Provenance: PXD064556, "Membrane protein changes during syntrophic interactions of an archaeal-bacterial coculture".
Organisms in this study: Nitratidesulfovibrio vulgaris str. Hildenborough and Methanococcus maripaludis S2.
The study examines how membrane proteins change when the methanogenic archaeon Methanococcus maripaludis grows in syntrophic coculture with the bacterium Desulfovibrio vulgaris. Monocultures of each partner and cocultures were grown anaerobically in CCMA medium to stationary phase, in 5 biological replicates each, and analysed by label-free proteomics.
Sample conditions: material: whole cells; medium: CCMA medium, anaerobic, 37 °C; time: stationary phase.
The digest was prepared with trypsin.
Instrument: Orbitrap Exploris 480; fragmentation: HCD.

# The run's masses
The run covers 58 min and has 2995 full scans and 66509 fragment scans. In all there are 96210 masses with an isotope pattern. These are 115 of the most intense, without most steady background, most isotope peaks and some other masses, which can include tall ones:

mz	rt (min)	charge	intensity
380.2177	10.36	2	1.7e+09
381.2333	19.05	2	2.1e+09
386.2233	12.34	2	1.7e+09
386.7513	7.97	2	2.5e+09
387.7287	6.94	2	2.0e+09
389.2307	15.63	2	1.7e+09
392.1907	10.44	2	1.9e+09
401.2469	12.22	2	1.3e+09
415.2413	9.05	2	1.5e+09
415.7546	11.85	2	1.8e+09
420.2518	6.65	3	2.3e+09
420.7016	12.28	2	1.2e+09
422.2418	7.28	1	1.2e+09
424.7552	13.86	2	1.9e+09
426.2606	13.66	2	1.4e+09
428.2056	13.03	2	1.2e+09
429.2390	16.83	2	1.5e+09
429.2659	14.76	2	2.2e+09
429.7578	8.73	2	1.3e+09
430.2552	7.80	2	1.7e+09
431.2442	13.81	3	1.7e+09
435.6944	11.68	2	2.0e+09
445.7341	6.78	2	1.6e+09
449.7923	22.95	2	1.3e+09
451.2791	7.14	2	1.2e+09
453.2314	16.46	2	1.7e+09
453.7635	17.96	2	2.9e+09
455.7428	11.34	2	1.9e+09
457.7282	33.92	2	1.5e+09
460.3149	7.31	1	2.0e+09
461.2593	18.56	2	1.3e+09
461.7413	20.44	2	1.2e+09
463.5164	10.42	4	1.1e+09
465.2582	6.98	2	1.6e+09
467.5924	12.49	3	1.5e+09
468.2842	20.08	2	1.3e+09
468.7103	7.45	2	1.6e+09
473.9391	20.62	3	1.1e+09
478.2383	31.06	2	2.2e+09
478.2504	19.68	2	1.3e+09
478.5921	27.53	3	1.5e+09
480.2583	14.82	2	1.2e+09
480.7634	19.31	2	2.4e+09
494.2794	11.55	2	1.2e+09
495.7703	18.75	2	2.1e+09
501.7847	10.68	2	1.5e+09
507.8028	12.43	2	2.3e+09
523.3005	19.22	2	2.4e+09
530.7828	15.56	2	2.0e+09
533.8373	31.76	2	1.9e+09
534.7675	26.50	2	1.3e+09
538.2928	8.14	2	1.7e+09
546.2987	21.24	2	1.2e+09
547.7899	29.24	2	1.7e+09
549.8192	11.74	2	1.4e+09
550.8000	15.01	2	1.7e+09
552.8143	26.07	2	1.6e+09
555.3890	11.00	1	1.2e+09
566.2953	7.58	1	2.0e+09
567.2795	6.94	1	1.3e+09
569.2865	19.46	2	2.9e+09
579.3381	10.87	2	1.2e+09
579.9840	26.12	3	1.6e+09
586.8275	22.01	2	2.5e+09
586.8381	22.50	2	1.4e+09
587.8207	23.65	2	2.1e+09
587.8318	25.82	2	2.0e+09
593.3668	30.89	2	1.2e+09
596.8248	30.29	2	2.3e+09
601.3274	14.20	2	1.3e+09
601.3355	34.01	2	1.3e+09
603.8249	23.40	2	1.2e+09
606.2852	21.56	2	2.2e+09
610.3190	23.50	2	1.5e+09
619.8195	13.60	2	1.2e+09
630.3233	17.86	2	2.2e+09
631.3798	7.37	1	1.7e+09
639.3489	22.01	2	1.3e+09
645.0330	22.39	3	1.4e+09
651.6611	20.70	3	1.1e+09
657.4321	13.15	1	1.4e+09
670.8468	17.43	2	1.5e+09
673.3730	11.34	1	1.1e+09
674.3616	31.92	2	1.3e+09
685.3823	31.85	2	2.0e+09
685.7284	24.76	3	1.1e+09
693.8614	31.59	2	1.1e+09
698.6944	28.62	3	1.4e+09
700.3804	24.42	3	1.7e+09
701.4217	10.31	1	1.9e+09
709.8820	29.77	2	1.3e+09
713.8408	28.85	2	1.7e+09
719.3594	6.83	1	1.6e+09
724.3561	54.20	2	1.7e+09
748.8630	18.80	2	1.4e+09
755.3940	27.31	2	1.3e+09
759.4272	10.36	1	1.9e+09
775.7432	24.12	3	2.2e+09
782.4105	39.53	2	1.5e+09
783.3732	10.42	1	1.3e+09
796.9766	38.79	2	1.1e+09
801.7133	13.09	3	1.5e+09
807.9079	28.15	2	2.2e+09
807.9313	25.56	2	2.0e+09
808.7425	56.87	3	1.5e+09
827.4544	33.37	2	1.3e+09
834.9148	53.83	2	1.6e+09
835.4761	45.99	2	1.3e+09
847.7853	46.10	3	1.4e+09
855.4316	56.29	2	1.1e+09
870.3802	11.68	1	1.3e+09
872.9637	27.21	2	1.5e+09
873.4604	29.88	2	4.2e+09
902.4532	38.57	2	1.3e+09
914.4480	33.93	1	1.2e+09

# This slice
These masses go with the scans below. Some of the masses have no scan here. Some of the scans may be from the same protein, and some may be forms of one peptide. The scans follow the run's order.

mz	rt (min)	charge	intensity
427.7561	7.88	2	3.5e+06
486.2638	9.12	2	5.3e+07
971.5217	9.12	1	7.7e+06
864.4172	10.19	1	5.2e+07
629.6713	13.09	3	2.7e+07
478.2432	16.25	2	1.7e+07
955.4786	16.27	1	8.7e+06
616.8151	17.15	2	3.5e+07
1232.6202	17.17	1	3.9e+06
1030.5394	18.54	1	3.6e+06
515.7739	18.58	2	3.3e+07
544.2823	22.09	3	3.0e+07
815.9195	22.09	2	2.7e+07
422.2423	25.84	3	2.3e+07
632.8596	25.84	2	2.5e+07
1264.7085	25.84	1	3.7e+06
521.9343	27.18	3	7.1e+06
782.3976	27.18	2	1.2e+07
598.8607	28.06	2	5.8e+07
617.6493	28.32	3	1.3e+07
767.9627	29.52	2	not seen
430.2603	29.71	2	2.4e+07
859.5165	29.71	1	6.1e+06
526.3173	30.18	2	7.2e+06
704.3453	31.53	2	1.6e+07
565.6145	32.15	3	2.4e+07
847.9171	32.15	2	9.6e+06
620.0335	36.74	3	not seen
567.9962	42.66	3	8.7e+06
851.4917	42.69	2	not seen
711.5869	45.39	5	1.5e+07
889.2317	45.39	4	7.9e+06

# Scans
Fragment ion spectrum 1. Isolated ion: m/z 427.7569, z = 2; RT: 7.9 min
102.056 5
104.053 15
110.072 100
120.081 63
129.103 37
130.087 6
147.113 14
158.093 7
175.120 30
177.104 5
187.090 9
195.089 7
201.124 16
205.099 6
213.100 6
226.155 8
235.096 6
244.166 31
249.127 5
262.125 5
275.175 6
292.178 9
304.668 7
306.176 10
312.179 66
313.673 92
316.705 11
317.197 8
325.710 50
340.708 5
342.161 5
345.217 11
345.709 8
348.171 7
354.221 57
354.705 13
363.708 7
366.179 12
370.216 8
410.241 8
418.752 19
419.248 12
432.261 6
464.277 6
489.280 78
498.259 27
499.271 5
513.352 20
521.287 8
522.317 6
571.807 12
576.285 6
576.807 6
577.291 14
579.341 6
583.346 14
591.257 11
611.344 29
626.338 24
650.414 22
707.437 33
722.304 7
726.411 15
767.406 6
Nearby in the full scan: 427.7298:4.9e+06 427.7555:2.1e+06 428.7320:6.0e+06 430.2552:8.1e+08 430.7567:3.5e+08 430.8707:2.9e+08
Potential peptides:
  FGHRLPK (0.99)
From: Iron-sulfur cluster-binding protein (DVU_1782, Q72B56, Nitratidesulfovibrio vulgaris)
Marked peaks:
imm(H)	110.072
imm(F)	120.081
y6^2	354.221
y5^2	325.710
y1-18	129.103
y6	707.437
y2	244.166
b5	611.344
b4	498.259
y5	650.414
y4	513.352
p-18^2	418.752
y1	147.113
a5	583.346
b6^2	354.705
p-17^2	419.248
b5^2	306.176
b2-18	187.090
y2-18	226.155
y5-17^2	317.197
y6-17^2	345.709
internal GH	195.089
y1-17	130.087
internal GHRL	464.277
b2	205.099
b3	342.161
a2	177.104

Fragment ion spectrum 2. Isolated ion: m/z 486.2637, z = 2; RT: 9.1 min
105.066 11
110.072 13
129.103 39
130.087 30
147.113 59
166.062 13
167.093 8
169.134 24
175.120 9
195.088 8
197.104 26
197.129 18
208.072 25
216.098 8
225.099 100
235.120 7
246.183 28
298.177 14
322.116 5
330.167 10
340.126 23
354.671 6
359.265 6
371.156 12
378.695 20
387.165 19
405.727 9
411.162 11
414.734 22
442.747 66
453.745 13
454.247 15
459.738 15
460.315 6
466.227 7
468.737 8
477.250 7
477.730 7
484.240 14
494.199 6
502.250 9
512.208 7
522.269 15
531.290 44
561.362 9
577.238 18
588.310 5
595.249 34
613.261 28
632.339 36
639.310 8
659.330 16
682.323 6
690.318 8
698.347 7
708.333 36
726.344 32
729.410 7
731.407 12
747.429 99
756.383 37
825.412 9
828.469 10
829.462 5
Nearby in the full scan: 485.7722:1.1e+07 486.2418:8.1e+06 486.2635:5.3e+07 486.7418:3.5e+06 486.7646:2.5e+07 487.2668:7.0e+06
Potential peptides:
  SHDATTLVK (0.99)
From: Iron-sulfur cluster-binding protein (DVU_1782, Q72B56, Nitratidesulfovibrio vulgaris)
Marked peaks:
b2	225.099
y7	747.429
y8^2	442.747
y1	147.113
y1-18	129.103
b7-18	708.333
b6-18	595.249
b7	726.344
y1-17	130.087
y2	246.183
b6	613.261
a2	197.104
b3	340.126
imm(H)	110.072
b4	411.162
y5	561.362
b8	825.412
a7	698.347
b5	512.208
y7-18	729.410
b5-18	494.199
b7-18^2	354.671
y3	359.265
y4	460.315
b3-18	322.116

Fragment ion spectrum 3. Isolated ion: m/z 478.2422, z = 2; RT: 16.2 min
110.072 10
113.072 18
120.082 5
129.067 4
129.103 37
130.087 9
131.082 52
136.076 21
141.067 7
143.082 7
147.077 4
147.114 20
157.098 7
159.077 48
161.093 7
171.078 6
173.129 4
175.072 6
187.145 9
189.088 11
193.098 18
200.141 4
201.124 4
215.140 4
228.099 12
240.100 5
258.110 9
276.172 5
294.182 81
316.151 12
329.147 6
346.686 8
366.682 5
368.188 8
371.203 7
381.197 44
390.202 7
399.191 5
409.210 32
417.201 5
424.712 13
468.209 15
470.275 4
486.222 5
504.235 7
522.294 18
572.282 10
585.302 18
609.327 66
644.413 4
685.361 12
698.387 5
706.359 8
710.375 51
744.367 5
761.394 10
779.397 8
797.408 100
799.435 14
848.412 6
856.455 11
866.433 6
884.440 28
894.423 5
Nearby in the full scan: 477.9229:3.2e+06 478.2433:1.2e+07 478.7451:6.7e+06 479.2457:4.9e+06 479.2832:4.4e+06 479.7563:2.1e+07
Potential peptides:
  ASSTSIDFK (0.99)
From: Iron-sulfur cluster-binding protein (DVU_1782, Q72B56, Nitratidesulfovibrio vulgaris)
Marked peaks:
y7	797.408
y2	294.182
y5	609.327
a2	131.082
y6	710.375
b2	159.077
y1-18	129.103
y3	409.210
y8	884.440
y1	147.114
y4	522.294
b3-18	228.099
internal SID	316.151
internal ST	189.088
y1-17	130.087
y7-18	779.397
y6-18^2	346.686
internal ST-28	161.093
y7-18^2	390.202
b2-18	141.067
internal ST-18	171.078
b4-18	329.147
y8-18	866.433
internal SS	175.072
internal TSID	417.201
imm(F)	120.082
y2-18	276.172
internal SS-28	147.077
internal SI-28	173.129
internal SI	201.124

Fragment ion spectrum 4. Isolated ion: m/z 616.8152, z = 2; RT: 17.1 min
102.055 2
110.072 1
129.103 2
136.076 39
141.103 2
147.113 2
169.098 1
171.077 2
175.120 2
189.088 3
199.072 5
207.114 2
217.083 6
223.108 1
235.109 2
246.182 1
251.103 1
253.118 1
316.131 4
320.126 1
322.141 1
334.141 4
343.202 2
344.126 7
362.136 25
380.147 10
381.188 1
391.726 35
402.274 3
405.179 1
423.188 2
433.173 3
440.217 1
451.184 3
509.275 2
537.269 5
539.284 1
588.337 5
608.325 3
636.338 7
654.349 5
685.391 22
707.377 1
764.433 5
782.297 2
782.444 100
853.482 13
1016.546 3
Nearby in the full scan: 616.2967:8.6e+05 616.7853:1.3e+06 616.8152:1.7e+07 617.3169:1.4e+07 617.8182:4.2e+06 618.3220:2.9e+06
Potential peptides:
  ESYAPPGEGVVK (0.99)
From: Iron-sulfur cluster-binding protein (DVU_1782, Q72B56, Nitratidesulfovibrio vulgaris)
Marked peaks:
y8	782.444
imm(Y)	136.076
y8^2	391.726
b3-18	362.136
y7	685.391
y9	853.482
b3	380.147
b2	217.083
internal PPGEGV	537.269
y8-18	764.433
b2-18	199.072
y6	588.337
y10	1016.546
b4-18	433.173
a2	189.088
y4	402.274
b4	451.184
a1	102.055
y1	147.113
y7^2	343.202
y1-18	129.103
internal YA-28	207.114
a4	423.188
internal YA	235.109
internal AP-28	141.103
internal PGEGV	440.217
internal SY	251.103
internal SY-28	223.108
internal SYA	322.141
internal PGEGVV	539.284
y2	246.182
internal AP	169.098

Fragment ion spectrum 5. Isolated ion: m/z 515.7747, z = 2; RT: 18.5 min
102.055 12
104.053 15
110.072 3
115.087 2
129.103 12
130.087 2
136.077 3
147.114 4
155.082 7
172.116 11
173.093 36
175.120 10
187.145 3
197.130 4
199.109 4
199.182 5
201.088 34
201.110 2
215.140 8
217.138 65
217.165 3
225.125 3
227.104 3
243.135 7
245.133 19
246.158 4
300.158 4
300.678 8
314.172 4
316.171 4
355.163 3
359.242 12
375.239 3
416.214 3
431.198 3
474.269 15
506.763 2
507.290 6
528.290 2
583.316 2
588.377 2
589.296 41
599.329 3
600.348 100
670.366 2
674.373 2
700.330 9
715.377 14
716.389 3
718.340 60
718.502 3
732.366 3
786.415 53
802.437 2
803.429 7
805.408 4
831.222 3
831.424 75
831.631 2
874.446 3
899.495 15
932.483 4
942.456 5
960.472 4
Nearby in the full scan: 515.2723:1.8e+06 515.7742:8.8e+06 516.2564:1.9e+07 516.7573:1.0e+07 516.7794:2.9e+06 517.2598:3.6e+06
Potential peptides:
  MLADPQLSR (0.99)
From: Iron-sulfur cluster-binding protein (DVU_1782, Q72B56, Nitratidesulfovibrio vulgaris)
Marked peaks:
y5	600.348
a2	217.138
y7	786.415
b2	245.133
imm(M)	104.053
y8	899.495
y6	715.377
y1	175.120
y5^2	300.678
b3	316.171
internal LAD	300.158
b4	431.198
y3	375.239
p-18^2	506.763
Looks chimeric with: AELEDDLAR/2 at m/z 516.26, with b2 201.088, y2 246.158, b3 314.172, y3 359.242, y4 474.269, y5 589.296, y6 718.340, y7 831.424, y8 960.472

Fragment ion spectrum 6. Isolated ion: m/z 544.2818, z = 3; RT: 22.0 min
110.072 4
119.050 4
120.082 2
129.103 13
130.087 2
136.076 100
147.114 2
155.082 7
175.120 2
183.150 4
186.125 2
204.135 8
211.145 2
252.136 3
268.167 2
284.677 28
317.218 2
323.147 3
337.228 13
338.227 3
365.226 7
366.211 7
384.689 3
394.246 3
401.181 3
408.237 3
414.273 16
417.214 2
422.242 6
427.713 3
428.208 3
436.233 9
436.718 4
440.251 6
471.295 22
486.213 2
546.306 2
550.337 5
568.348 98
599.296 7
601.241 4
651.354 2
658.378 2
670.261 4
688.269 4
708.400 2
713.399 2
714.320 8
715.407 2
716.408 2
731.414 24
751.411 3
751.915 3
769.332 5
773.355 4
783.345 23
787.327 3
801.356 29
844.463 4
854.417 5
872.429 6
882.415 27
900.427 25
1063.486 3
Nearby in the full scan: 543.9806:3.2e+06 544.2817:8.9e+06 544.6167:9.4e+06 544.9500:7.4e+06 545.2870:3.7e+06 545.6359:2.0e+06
Potential peptides:
  IGGHAYDSVYPGPIGK (0.99)
From: Iron-sulfur cluster-binding protein (DVU_1782, Q72B56, Nitratidesulfovibrio vulgaris)
Marked peaks:
imm(Y)	136.076
y6	568.348
b8	801.356
y6^2	284.677
b9-18	882.415
b9	900.427
y7	731.414
b8-18	783.345
y5	471.295
y4	414.273
y1-18	129.103
b5	436.233
y2	204.135
b7	714.320
y7^2	366.211
internal PG	155.082
b6	599.296
internal PGPIG	422.242
a9	872.429
imm(H)	110.072
internal PI-28	183.150
b8^2	401.181
b10	1063.486
internal GGHA	323.147
internal PGP	252.136
a5	408.237
y1-17	130.087
y3	317.218
y1	147.114
y2-18	186.125
internal GPI	268.167
internal PI	211.145
internal VYPG	417.214

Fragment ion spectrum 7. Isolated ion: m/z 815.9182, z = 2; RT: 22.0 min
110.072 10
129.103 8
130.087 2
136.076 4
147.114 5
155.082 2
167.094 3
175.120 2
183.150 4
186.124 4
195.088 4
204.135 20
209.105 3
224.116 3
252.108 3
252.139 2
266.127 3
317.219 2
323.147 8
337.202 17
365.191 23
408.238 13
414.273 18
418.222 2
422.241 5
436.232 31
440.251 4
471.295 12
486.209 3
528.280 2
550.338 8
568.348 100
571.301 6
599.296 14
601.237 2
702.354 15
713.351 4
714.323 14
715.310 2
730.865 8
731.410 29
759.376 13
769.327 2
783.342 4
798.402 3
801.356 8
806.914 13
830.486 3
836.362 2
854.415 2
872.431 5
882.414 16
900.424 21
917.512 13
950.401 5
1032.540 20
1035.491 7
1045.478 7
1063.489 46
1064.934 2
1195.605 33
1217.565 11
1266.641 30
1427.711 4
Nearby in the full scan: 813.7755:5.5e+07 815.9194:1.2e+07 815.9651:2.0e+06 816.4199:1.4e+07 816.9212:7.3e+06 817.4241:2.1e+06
Same neutral mass as scan 6, at another charge and at about the same time. Shared peaks include that scan's b10, y1, y2, y3, y4, y5, y6 and y7.
Potential peptides:
  IGGHAYDSVYPGPIGK (0.99)
From: Iron-sulfur cluster-binding protein (DVU_1782, Q72B56, Nitratidesulfovibrio vulgaris)
Marked peaks:
y6	568.348
b10	1063.489
y11	1195.605
b5	436.232
y12	1266.641
y7	731.410
b4	365.191
b9	900.424
y10	1032.540
y2	204.135
y4	414.273
a4	337.202
b9-18	882.414
y13^2	702.354
b6	599.296
b7	714.323
a5	408.238
y15^2	759.376
y9	917.512
p-18^2	806.914
y5	471.295
b12	1217.565
imm(H)	110.072
b8	801.356
internal GGHA	323.147
y14^2	730.865
y1-18	129.103
a10	1035.491
b10-18	1045.478
a6	571.301
a9	872.431
internal PGPIG	422.241
y1	147.114
imm(Y)	136.076
b14	1427.711
b8-18	783.342
internal GH	195.088
y2-18	186.124
internal HA	209.105
y8	830.486
internal GGH	252.108
internal GH-28	167.094
internal GHA	266.127
y1-17	130.087
internal PG	155.082
y3	317.219
b5-18	418.222

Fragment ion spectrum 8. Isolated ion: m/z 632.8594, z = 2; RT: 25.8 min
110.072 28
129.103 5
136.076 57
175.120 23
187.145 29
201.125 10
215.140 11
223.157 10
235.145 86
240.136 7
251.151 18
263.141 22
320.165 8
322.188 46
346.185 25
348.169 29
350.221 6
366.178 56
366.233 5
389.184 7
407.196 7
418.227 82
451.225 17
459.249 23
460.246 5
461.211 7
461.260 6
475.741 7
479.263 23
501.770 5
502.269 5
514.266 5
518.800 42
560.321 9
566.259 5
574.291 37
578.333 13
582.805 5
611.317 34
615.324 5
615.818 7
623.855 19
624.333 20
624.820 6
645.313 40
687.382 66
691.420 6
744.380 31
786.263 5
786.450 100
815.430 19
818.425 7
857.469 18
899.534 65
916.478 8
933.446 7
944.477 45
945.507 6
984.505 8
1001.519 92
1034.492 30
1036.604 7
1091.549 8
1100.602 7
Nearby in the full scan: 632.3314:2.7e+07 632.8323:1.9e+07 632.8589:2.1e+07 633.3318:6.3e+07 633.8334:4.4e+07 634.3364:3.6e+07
Potential peptides:
  EVHLVILDNGR (0.99)
From: Iron-sulfur cluster-binding protein (DVU_1782, Q72B56, Nitratidesulfovibrio vulgaris)
Marked peaks:
y7	786.450
y6	687.382
y8	899.534
b3	366.178
y9^2	518.800
y5	574.291
b3-18	348.169
imm(H)	110.072
y3	346.185
b4	479.263
y1	175.120
p-18^2	623.855
internal HL	251.151
b5	578.333
internal HL-28	223.157
a2	201.125
b5-18	560.321
y4	461.211
b6	691.420
internal VHL	350.221
Looks chimeric with: YVGSLVADFHR/2 at m/z 632.33, with b2 263.141, b4 407.196, y3 459.249, y5 645.313, y6 744.380, y7 857.469, y9 1001.519

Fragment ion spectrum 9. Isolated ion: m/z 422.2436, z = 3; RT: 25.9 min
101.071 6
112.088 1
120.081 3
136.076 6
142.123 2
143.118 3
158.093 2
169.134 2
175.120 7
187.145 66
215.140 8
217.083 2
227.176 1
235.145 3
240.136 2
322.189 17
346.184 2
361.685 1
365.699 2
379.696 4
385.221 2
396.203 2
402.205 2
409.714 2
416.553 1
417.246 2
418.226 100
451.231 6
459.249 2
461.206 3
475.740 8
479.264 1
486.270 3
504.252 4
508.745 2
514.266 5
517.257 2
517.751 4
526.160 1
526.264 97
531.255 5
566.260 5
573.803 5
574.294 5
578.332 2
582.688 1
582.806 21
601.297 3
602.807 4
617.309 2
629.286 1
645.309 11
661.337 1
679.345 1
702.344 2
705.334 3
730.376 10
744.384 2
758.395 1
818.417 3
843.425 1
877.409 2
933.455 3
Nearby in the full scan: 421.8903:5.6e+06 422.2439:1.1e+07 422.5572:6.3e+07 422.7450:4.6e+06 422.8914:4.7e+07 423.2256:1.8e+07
Same neutral mass as scan 8, in a different charge state and at about the same time. Shared peaks include scan 8's b4, b5, y1, y3, y4 and y5.
Potential peptides:
  EVHLVILDNGR (0.85)
From: Iron-sulfur cluster-binding protein (DVU_1782, Q72B56, Nitratidesulfovibrio vulgaris)
Marked peaks:
y1	175.120
y5	574.294
y4	461.206
b5	578.332
y3	346.184
b4^2	240.136
y7-17^2	385.221
y1-17	158.093
b4	479.264
imm(R-17)	112.088

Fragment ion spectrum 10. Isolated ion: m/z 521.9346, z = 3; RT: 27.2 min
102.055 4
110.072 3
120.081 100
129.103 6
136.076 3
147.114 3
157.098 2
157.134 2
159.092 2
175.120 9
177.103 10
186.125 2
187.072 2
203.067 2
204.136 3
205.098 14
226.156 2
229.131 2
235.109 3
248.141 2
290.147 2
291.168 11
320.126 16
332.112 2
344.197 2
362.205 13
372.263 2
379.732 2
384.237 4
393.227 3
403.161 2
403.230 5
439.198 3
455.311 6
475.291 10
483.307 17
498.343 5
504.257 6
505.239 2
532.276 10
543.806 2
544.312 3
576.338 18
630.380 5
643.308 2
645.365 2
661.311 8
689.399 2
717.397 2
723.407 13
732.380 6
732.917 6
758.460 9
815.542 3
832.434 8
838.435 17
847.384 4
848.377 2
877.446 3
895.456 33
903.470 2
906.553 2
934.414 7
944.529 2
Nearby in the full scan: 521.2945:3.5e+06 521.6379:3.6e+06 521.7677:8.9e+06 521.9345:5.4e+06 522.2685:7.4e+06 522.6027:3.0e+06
Potential peptides:
  RLNVFSDAEELDR (0.99)
From: Iron-sulfur cluster-binding protein (DVU_1782, Q72B56, Nitratidesulfovibrio vulgaris)
Marked peaks:
imm(F)	120.081
b4	483.307
y4	532.276
y1	175.120
b7	832.434
y5	661.311
y8	934.414
a4	455.311
y3	403.230
b5	630.380
imm(E)	102.055
b3	384.237
y7	847.384
internal FS	235.109
b8	903.470
y5-18	643.308
internal SD	203.067
y2	290.147
internal DA	187.072

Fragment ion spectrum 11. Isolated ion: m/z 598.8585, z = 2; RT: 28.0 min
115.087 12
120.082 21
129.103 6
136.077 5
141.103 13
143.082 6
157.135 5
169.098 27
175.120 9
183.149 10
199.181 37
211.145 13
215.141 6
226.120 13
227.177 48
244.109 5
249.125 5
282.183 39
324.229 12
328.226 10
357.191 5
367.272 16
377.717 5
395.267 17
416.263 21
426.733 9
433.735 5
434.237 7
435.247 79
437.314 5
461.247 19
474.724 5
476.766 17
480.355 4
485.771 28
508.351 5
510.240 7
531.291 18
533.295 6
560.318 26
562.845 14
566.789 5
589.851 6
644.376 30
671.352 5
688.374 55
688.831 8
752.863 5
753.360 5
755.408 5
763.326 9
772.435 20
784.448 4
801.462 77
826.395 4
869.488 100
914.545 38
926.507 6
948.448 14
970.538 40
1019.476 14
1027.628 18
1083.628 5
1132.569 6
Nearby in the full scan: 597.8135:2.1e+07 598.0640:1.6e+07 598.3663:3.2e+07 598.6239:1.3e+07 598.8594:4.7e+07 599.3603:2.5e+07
Potential peptides:
  ILTPQIDGLAR (0.99)
From: Iron-sulfur cluster-binding protein (DVU_1782, Q72B56, Nitratidesulfovibrio vulgaris)
Marked peaks:
y8	869.488
y8^2	435.247
b2	227.177
y9	970.538
a2	199.181
y6	644.376
y9^2	485.771
y4	416.263
y7	772.435
y5	531.291
y9-18^2	476.766
internal PQ	226.120
b3	328.226
y1	175.120
y8-17^2	426.733
p-18^2	589.851
internal LT	215.141
y7-17	755.408
y10	1083.628
y7-18^2	377.717
Looks chimeric with: APLILQVSAGAR/2 at m/z 598.36, with b2 169.098, b3 282.183, b4 395.267, y5 461.247, b5 508.351, y6 560.318, y7 688.374, y8 801.462, y9 914.545, y10 1027.628

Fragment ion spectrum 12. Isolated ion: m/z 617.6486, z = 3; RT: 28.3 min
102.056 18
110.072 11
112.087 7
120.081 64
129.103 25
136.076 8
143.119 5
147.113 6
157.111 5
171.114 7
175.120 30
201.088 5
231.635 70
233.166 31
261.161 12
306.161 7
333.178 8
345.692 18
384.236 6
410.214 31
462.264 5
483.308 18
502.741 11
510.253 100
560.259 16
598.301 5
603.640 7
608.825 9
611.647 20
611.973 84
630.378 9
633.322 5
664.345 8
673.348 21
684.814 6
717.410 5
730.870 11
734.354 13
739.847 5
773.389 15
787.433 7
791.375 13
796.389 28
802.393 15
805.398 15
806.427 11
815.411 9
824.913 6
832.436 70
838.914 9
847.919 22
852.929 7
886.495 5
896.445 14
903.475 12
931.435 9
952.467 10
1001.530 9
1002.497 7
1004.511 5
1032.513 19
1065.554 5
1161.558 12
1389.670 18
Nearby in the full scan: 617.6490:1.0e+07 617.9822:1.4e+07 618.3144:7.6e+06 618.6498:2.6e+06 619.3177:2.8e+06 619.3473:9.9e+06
Against scan 10, the neutral mass is about 287.14 Da heavier. Recurring here: that scan's b3, b4, b5, b7, b8 and y1.
Potential peptides:
  RLNVFSDAEELDRMR (0.99)
From: Iron-sulfur cluster-binding protein (DVU_1782, Q72B56, Nitratidesulfovibrio vulgaris)
Marked peaks:
y8^2	510.253
p-17^3	611.973
y3^2	231.635
b7	832.436
imm(F)	120.081
y6^2	410.214
y1	175.120
y14^2	847.919
y5-17	673.348
p-18^3	611.647
b9	1032.513
y5^2	345.692
imm(E)	102.056
b12	1389.670
b4	483.308
y4-17	560.259
b13^2	773.389
y6-17	802.393
y13^2	791.375
y12^2	734.354
b8	903.475
b10	1161.558
b5	630.378
y7-17	931.435
b7-17	815.411
b14^2	838.914
imm(R-17)	112.087
y2	306.161
y11^2	684.814
b3	384.236
internal AE	201.088
y1-18	157.111
b6	717.410
y3	462.264

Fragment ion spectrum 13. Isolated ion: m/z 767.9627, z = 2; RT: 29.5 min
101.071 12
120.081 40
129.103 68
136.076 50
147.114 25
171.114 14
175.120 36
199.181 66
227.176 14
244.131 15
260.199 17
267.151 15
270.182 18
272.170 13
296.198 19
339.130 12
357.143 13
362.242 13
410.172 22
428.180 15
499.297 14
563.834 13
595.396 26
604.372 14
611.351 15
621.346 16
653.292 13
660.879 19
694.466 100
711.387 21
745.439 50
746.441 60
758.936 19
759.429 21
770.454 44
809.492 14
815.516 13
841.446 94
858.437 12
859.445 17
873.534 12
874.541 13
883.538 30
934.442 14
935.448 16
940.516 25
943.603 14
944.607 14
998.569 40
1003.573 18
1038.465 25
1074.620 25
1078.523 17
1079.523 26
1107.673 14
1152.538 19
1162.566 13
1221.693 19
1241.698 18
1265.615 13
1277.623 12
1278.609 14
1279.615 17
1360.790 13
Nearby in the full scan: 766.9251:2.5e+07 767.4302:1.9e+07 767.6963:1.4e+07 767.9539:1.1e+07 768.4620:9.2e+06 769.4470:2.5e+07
Potential peptides:
  VVERLEDVPPLLR (0.90)
From: Iron-sulfur cluster-binding protein (DVU_1782, Q72B56, Nitratidesulfovibrio vulgaris)
Marked peaks:
y6	694.466
b7	841.446
y1	175.120
y5	595.396
b8	940.516
y7	809.492
b12	1360.790
Looks chimeric with: IIGDNTDMYAQGYFAYDSKK/3 at m/z 767.36, with y1 147.114, b2 227.176, y3 362.242, y7 858.437, y9 1078.523, y11 1277.623

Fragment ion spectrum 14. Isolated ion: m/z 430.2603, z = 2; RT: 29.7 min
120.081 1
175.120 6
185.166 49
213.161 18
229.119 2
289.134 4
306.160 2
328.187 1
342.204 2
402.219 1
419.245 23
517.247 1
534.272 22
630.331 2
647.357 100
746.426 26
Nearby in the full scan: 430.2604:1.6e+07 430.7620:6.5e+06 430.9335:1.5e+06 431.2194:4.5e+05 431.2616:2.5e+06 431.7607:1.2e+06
Potential peptides:
  IVLDIMR (0.99)
From: Iron-sulfur cluster-binding protein (DVU_1782, Q72B56, Nitratidesulfovibrio vulgaris)
Marked peaks:
y5	647.357
a2	185.166
y6	746.426
y3	419.245
y4	534.272
b2	213.161
y1	175.120
y2-17	289.134
y5-17	630.331
y2	306.160
internal LDI	342.204
internal LD	229.119
y3-17	402.219
internal VLD	328.187
y4-17	517.247

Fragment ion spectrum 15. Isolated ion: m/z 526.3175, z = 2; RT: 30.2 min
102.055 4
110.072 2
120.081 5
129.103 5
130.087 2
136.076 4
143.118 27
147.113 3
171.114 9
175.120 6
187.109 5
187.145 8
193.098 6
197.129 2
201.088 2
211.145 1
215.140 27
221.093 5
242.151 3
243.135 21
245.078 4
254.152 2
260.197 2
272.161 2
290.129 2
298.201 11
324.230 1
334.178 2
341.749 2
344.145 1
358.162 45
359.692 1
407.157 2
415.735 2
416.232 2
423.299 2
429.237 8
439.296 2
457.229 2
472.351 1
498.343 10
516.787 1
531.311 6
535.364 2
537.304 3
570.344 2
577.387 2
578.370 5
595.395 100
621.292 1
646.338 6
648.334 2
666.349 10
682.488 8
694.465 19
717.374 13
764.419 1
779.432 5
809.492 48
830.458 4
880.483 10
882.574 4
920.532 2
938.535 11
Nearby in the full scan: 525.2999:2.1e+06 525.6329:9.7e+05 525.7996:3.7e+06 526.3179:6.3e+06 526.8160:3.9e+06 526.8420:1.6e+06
Against scan 13, this peptide measures about 483.29 Da lighter. Recurring here: that scan's y1, y5, y6 and y7. Moved by the same mass: that scan's b7 to 358.162 (b3 here), b8 to 457.229 (b4 here).
Potential peptides:
  LEDVPPLLR (0.99)
From: Iron-sulfur cluster-binding protein (DVU_1782, Q72B56, Nitratidesulfovibrio vulgaris)
Marked peaks:
y5	595.395
y7	809.492
b3	358.162
a2	215.140
b2	243.135
y6	694.465
y8	938.535
y5^2	298.201
y4	498.343
a4	429.237
y1	175.120
y5-17	578.370
internal ED	245.078
imm(E)	102.055
internal VP	197.129
y8-18	920.532
b4	457.229
b7	764.419
internal PL	211.145
internal PLL	324.230
internal EDV	344.145

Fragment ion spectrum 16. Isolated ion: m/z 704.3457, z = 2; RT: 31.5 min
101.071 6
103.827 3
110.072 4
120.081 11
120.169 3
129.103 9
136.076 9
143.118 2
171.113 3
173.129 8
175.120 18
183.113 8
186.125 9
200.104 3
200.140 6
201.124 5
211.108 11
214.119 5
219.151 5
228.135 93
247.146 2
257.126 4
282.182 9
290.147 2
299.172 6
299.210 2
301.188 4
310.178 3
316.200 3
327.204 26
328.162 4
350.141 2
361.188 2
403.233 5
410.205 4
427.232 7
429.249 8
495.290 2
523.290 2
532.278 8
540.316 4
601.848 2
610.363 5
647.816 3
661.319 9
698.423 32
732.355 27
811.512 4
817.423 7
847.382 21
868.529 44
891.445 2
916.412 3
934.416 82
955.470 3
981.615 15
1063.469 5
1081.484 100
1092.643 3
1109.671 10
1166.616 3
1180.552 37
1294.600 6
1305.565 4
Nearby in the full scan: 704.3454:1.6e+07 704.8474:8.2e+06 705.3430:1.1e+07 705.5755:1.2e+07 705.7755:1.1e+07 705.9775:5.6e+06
Relative to scan 10, the neutral mass is about 156.11 Da lighter. The peaks in common include that scan's y1, y2, y3, y4, y5, y7 and y8. Shifted by that mass: that scan's b3 to 228.135 (b2 here), b4 to 327.204 (b3 here).
Potential peptides:
  LNVFSDAEELDR (0.99)
From: Iron-sulfur cluster-binding protein (DVU_1782, Q72B56, Nitratidesulfovibrio vulgaris)
Marked peaks:
y9	1081.484
b2	228.135
y8	934.416
y10	1180.552
y6	732.355
b3	327.204
y7	847.382
y1	175.120
imm(F)	120.081
b2-17	211.108
y5	661.319
internal NV-28	186.125
y4	532.278
a2	200.140
y11	1294.600
y9-18	1063.469
y3	403.233
internal NV	214.119
internal VF-28	219.151
b3-17	310.178
y8-18	916.412
internal NVF	361.188
y2	290.147
internal VF	247.146
a3	299.210
Looks chimeric with: VAQQIGIPAIIER/2 at m/z 704.42, with b2 171.113, b3 299.172, b4 427.232, b5 540.316, y6 698.423, y7 811.512, y8 868.529, y9 981.615, y10 1109.671

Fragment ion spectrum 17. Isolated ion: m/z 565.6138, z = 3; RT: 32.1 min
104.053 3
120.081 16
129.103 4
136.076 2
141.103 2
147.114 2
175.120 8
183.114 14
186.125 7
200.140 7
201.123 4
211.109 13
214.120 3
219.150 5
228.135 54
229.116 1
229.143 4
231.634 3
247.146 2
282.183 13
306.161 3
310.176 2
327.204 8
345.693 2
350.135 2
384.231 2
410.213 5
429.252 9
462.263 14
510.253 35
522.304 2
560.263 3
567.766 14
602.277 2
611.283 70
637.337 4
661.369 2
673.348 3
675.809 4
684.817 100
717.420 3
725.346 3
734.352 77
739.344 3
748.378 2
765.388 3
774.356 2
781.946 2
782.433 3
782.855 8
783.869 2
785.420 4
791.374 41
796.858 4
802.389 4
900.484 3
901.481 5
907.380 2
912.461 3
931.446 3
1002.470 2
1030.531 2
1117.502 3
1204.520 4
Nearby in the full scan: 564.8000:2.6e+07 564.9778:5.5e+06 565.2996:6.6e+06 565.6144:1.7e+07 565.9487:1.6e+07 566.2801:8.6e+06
Against scan 12, the neutral mass is about 156.10 Da lighter. Recurring here: that scan's y3, y3^2, y5^2, y6^2, y8^2, y11^2, y12^2 and y13^2. Shifted by that mass: that scan's b3 to 228.135 (b2 here), b4 to 327.204 (b3 here).
Potential peptides:
  LNVFSDAEELDRMR (0.99)
From: Iron-sulfur cluster-binding protein (DVU_1782, Q72B56, Nitratidesulfovibrio vulgaris)
Marked peaks:
y11^2	684.817
y12^2	734.352
y10^2	611.283
b2	228.135
y13^2	791.374
y8^2	510.253
imm(F)	120.081
y9^2	567.766
y3	462.263
b2-17	211.109
y13-17^2	782.855
b3	327.204
y1	175.120
a2	200.140
internal NV-28	186.125
y6^2	410.213
internal VF-28	219.150
y11-18^2	675.809
y6-17	802.389
y4-17	560.263
y3^2	231.634
internal NV	214.120
y12-18^2	725.346
imm(M)	104.053
y9-17	1117.502
y5-17	673.348
y2	306.161
y5^2	345.693
b3-17	310.176
internal VF	247.146
y8-17	1002.470
y10-18^2	602.277
internal FSD	350.135

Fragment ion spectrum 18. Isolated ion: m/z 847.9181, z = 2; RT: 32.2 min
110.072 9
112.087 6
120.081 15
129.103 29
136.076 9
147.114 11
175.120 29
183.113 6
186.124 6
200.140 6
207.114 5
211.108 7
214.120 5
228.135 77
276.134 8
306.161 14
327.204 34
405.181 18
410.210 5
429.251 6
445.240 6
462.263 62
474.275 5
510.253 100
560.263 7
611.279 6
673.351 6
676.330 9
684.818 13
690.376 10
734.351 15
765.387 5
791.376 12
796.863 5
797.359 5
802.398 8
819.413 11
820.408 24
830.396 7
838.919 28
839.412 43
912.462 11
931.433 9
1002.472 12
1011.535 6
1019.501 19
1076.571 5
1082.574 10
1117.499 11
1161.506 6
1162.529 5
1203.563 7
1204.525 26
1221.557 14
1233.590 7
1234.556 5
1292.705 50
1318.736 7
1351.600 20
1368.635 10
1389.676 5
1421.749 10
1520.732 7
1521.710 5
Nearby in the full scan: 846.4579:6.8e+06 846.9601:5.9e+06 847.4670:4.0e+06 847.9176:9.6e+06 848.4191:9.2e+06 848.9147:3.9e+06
Same neutral mass as scan 17, in a different charge state and at about the same time. Shared peaks include that scan's y1, y2, y3, y8^2, y10^2, y11^2, y12^2 and y13^2.
Potential peptides:
  LNVFSDAEELDRMR (0.99)
From: Iron-sulfur cluster-binding protein (DVU_1782, Q72B56, Nitratidesulfovibrio vulgaris)
Marked peaks:
y8^2	510.253
b2	228.135
y3	462.263
p-17^2	839.412
b3	327.204
y1	175.120
p-18^2	838.919
y10-17	1204.525
y11-17	1351.600
y8	1019.501
imm(F)	120.081
y12^2	734.351
y2	306.161
y10	1221.557
y11^2	684.818
y8-17	1002.472
y13^2	791.376
y6	819.413
y9-17	1117.499
y5	690.376
y11	1368.635
b6	676.330
y7-17	931.433
y6-17	802.398
y10-18	1203.563
y4-17	560.263
b13	1520.732
b2-17	211.108
y5-17	673.351
internal NV-28	186.124
imm(R-17)	112.087
a2	200.140
y3-17	445.240
y10^2	611.279
b4	474.275
b12	1389.676
internal NV	214.120

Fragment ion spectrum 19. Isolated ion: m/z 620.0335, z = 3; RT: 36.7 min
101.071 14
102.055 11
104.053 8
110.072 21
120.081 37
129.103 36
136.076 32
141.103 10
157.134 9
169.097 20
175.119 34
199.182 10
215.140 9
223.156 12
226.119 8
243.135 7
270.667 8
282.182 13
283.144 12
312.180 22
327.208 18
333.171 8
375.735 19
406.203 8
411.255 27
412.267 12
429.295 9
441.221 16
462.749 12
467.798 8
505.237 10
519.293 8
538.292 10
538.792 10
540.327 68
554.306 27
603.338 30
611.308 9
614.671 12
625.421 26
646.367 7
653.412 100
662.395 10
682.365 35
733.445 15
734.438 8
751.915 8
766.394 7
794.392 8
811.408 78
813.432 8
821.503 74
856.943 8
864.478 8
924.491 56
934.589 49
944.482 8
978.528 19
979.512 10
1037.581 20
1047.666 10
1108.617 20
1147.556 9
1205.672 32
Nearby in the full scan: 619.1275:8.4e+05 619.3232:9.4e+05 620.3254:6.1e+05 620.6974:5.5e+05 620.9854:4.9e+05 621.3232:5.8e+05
Potential peptides:
  RALAQLPALLEQLEHR (0.99)
From: Iron-sulfur cluster-binding protein (DVU_1782, Q72B56, Nitratidesulfovibrio vulgaris)
Marked peaks:
b6	653.412
y6	811.408
b8	821.503
b5	540.327
y7	924.491
b9	934.589
y5	682.365
y1	175.119
y10	1205.672
y10^2	603.338
b8^2	411.255
y4	554.306
a6	625.421
y2	312.180
imm(H)	110.072
y9	1108.617
y8	1037.581
internal PA	169.097
b7^2	375.735
b6^2	327.208
y3	441.221
b7-17	733.445
imm(Q)	101.071
internal LPA	282.182
y7^2	462.749
b4	412.267
imm(E)	102.055
internal PA-28	141.103
b10	1047.666
internal LE-28	215.140
y8^2	519.293
b9^2	467.798
y6^2	406.203
b5^2	270.667
y5-17^2	333.171
internal LE	243.135

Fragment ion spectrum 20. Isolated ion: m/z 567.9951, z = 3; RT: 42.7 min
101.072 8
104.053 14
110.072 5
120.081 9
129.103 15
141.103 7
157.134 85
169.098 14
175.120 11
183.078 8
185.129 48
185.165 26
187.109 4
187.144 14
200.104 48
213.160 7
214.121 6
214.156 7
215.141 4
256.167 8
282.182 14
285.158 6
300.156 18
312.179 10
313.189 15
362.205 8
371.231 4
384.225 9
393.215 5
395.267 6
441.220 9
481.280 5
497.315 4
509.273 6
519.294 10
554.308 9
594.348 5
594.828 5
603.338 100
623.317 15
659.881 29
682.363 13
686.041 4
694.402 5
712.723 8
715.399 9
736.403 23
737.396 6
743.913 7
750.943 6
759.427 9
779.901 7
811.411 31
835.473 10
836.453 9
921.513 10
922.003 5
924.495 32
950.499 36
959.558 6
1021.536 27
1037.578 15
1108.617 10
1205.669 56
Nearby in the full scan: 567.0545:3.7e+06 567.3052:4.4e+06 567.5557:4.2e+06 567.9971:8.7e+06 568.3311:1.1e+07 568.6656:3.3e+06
Against scan 19, this peptide measures about 156.12 Da lighter. Shared peaks include that scan's y5, y6, y7, y8, y8^2, y9, y10 and y10^2.
Potential peptides:
  ALAQLPALLEQLEHR (0.99)
From: Iron-sulfur cluster-binding protein (DVU_1782, Q72B56, Nitratidesulfovibrio vulgaris)
Marked peaks:
y10^2	603.338
a2	157.134
y10	1205.669
b2	185.129
internal AQ	200.104
y7	924.495
y6	811.411
y11^2	659.881
y8	1037.578
internal LAQ	313.189
internal PA	169.098
internal LPA	282.182
y5	682.363
y1	175.120
y9	1108.617
y2	312.179
y8^2	519.294
y4	554.308
y12-17^2	715.399
y13^2	759.427
b4	384.225
y3	441.220
imm(Q)	101.072
b3	256.167
internal PA-28	141.103
internal LPAL	395.267
imm(H)	110.072
y10-17^2	594.828
b5	497.315

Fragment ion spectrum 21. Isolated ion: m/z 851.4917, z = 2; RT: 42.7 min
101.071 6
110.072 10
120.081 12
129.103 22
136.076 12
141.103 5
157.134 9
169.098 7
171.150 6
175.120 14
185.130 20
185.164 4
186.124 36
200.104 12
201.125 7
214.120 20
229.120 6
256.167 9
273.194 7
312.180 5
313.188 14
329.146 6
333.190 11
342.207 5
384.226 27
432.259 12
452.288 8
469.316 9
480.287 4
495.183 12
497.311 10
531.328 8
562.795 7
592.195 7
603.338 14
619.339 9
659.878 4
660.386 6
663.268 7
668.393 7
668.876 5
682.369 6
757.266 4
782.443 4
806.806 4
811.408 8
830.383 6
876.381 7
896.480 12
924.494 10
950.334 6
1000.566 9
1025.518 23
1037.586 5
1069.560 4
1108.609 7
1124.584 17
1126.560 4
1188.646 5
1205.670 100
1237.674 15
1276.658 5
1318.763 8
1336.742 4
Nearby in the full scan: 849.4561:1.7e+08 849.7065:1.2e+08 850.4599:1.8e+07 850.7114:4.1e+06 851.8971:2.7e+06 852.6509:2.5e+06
The same neutral mass as scan 20, in a different charge state and at about the same time. The peaks in common include scan 20's y5, y6, y7, y8, y9, y10, y10^2 and y11^2.
Potential peptides:
  ALAQLPALLEQLEHR (0.99)
From: Iron-sulfur cluster-binding protein (DVU_1782, Q72B56, Nitratidesulfovibrio vulgaris)
Marked peaks:
y10	1205.670
b4	384.226
b2	185.130
y10^2	603.338
internal LAQ	313.188
y1	175.120
imm(H)	110.072
y7	924.494
b5	497.311
b3	256.167
a2	157.134
a5	469.316
y11	1318.763
y6	811.408
y9	1108.609
y5	682.369
imm(Q)	101.071
y11^2 isotope	660.386
y8	1037.586
y2	312.180
y10-17	1188.646
y11^2	659.878
b5-17	480.287

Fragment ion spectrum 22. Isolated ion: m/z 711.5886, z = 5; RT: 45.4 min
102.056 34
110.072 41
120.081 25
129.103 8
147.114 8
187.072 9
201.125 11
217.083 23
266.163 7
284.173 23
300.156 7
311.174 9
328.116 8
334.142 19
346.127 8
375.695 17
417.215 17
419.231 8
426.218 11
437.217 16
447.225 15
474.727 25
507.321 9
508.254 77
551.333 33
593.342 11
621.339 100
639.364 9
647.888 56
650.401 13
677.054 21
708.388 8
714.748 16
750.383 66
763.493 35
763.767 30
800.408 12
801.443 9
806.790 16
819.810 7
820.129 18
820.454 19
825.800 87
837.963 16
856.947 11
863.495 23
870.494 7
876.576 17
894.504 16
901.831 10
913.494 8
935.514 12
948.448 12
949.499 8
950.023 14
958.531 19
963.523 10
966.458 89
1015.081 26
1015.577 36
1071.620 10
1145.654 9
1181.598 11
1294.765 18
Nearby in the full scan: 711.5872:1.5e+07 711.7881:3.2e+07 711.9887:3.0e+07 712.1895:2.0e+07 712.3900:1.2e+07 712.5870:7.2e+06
Potential peptides:
  HGIEALETDLGEFIIQLNHEPPSHIIVPAVHK (0.99)
From: Iron-sulfur cluster-binding protein (DVU_1782, Q72B56, Nitratidesulfovibrio vulgaris)
Marked peaks:
b6	621.339
b9	966.458
y22^3	825.800
b5	508.254
b7	750.383
y12^2	647.888
imm(H)	110.072
y18^2 isotope	1015.577
y7	763.493
imm(E)	102.056
y5	551.333
y20^3	763.767
y18^2	1015.081
b9-18^2	474.727
imm(F)	120.081
y23^3	863.495
internal TD	217.083
y2	284.173
y18^3	677.054
internal GEF	334.142
y17^2	958.531
y12	1294.765
b8-18^2	417.215
b7^2	375.695
y8	876.576
y19^3	714.748
y21^3	806.790
y15^2	837.963
b4	437.217
y16^2	894.504
internal LGEF	447.225
y17-17^2	950.023
y6	650.401
b9-18	948.448
y25^3	935.514
b8^2	426.218
a6	593.342
y19^2	1071.620
y24^3	901.831
internal GE	187.072
b6^2	311.174
y17^3	639.364
y9^2	507.321
y1	147.114
internal ETD	346.127
internal ETD-18	328.116
y1-18	129.103
y2-18	266.163
internal GIE	300.156

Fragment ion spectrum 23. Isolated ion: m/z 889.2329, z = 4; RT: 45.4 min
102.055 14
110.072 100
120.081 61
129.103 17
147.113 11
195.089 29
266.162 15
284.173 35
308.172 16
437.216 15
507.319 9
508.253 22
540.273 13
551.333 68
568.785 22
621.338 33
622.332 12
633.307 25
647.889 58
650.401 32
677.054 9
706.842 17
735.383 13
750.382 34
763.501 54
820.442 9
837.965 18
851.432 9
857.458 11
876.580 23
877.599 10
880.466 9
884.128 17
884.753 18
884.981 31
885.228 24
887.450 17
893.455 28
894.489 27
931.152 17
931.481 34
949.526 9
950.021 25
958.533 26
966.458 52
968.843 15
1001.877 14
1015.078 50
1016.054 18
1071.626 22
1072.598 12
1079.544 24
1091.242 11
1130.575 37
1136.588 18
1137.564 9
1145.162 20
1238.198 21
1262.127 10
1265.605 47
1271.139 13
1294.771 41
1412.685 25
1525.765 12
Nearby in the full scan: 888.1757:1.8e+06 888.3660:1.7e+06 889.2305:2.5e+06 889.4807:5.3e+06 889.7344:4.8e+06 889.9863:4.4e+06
The same neutral mass as scan 22, at another charge and at about the same time. The peaks in common include scan 22's y9^2, y12, y12^2, y15^2, y17^2, y18^2, y18^3 and y19^2.
Potential peptides:
  HGIEALETDLGEFIIQLNHEPPSHIIVPAVHK (0.99)
From: Iron-sulfur cluster-binding protein (DVU_1782, Q72B56, Nitratidesulfovibrio vulgaris)
Marked peaks:
imm(H)	110.072
y5	551.333
imm(F)	120.081
y12^2	647.889
b9	966.458
y18^2	1015.078
b12	1265.605
y12	1294.771
b20^2	1130.575
y2	284.173
b7	750.382
b25^3 isotope	931.481
b6	621.338
y6	650.401
p-17^4	884.981
b2	195.089
b24^3	893.455
y17^2	958.533
b12^2	633.307
y17-17^2	950.021
b13	1412.685
b10	1079.544
p-17^4 isotope	885.228
y8	876.580
y19^2	1071.626
b5	508.253
b11^2	568.785
y22^2	1238.198
y20^2	1145.162
b31^3	1136.588
y15^2	837.965
y1-18	129.103
b25^3	931.152
b13^2	706.842
b3	308.172
b4	437.216
y2-18	266.162
b26^3	968.843
imm(E)	102.055
b23^2	1271.139
b10^2	540.273
b14	1525.765
y1	147.113
b23-18^2	1262.127
y17-18^2	949.526
b8	851.432
y9^2	507.319
y18^3	677.054

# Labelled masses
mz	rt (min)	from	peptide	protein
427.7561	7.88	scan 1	FGHRLPK	Iron-sulfur cluster-binding protein (Q72B56)
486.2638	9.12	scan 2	SHDATTLVK	Iron-sulfur cluster-binding protein (Q72B56)
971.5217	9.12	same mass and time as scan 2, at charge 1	SHDATTLVK	Iron-sulfur cluster-binding protein (Q72B56)
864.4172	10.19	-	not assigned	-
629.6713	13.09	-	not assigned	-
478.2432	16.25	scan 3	ASSTSIDFK	Iron-sulfur cluster-binding protein (Q72B56)
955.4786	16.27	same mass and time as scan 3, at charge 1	ASSTSIDFK	Iron-sulfur cluster-binding protein (Q72B56)
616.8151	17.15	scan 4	ESYAPPGEGVVK	Iron-sulfur cluster-binding protein (Q72B56)
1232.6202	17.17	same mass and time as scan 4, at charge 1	ESYAPPGEGVVK	Iron-sulfur cluster-binding protein (Q72B56)
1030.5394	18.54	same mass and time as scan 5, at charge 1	MLADPQLSR	Iron-sulfur cluster-binding protein (Q72B56)
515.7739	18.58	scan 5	MLADPQLSR	Iron-sulfur cluster-binding protein (Q72B56)
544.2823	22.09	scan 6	IGGHAYDSVYPGPIGK	Iron-sulfur cluster-binding protein (Q72B56)
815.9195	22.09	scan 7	IGGHAYDSVYPGPIGK	Iron-sulfur cluster-binding protein (Q72B56)
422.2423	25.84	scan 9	EVHLVILDNGR	Iron-sulfur cluster-binding protein (Q72B56)
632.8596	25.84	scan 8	EVHLVILDNGR	Iron-sulfur cluster-binding protein (Q72B56)
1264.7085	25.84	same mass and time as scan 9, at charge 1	EVHLVILDNGR	Iron-sulfur cluster-binding protein (Q72B56)
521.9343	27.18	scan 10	RLNVFSDAEELDR	Iron-sulfur cluster-binding protein (Q72B56)
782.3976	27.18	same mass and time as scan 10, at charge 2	RLNVFSDAEELDR	Iron-sulfur cluster-binding protein (Q72B56)
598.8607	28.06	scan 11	ILTPQIDGLAR	Iron-sulfur cluster-binding protein (Q72B56)
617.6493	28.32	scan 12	RLNVFSDAEELDRMR	Iron-sulfur cluster-binding protein (Q72B56)
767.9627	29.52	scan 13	VVERLEDVPPLLR	Iron-sulfur cluster-binding protein (Q72B56)
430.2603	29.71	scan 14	IVLDIMR	Iron-sulfur cluster-binding protein (Q72B56)
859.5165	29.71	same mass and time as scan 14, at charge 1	IVLDIMR	Iron-sulfur cluster-binding protein (Q72B56)
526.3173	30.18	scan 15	LEDVPPLLR	Iron-sulfur cluster-binding protein (Q72B56)
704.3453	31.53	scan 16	LNVFSDAEELDR	Iron-sulfur cluster-binding protein (Q72B56)
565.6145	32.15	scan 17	LNVFSDAEELDRMR	Iron-sulfur cluster-binding protein (Q72B56)
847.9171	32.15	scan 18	LNVFSDAEELDRMR	Iron-sulfur cluster-binding protein (Q72B56)
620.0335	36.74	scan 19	RALAQLPALLEQLEHR	Iron-sulfur cluster-binding protein (Q72B56)
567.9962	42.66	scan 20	ALAQLPALLEQLEHR	Iron-sulfur cluster-binding protein (Q72B56)
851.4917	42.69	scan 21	ALAQLPALLEQLEHR	Iron-sulfur cluster-binding protein (Q72B56)
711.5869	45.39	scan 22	HGIEALETDLGEFIIQLNHEPPSHIIVPAVHK	Iron-sulfur cluster-binding protein (Q72B56)
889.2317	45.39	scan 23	HGIEALETDLGEFIIQLNHEPPSHIIVPAVHK	Iron-sulfur cluster-binding protein (Q72B56)

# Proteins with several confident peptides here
- Scans 1, 2, 3, 4, 5, 6, 7, 8, 9, 10, 11, 12, 13, 14, 15, 16, 17, 18, 19, 20, 21, 22 and 23: 18 peptides of Iron-sulfur cluster-binding protein (DVU_1782, Q72B56, Nitratidesulfovibrio vulgaris). These scans cover residues 2-10, 37-51, 60-75, 95-110, 128-159, 243-255, 287-297, 300-308, 328-354, 388-399 and 436-442 of its 475 residues.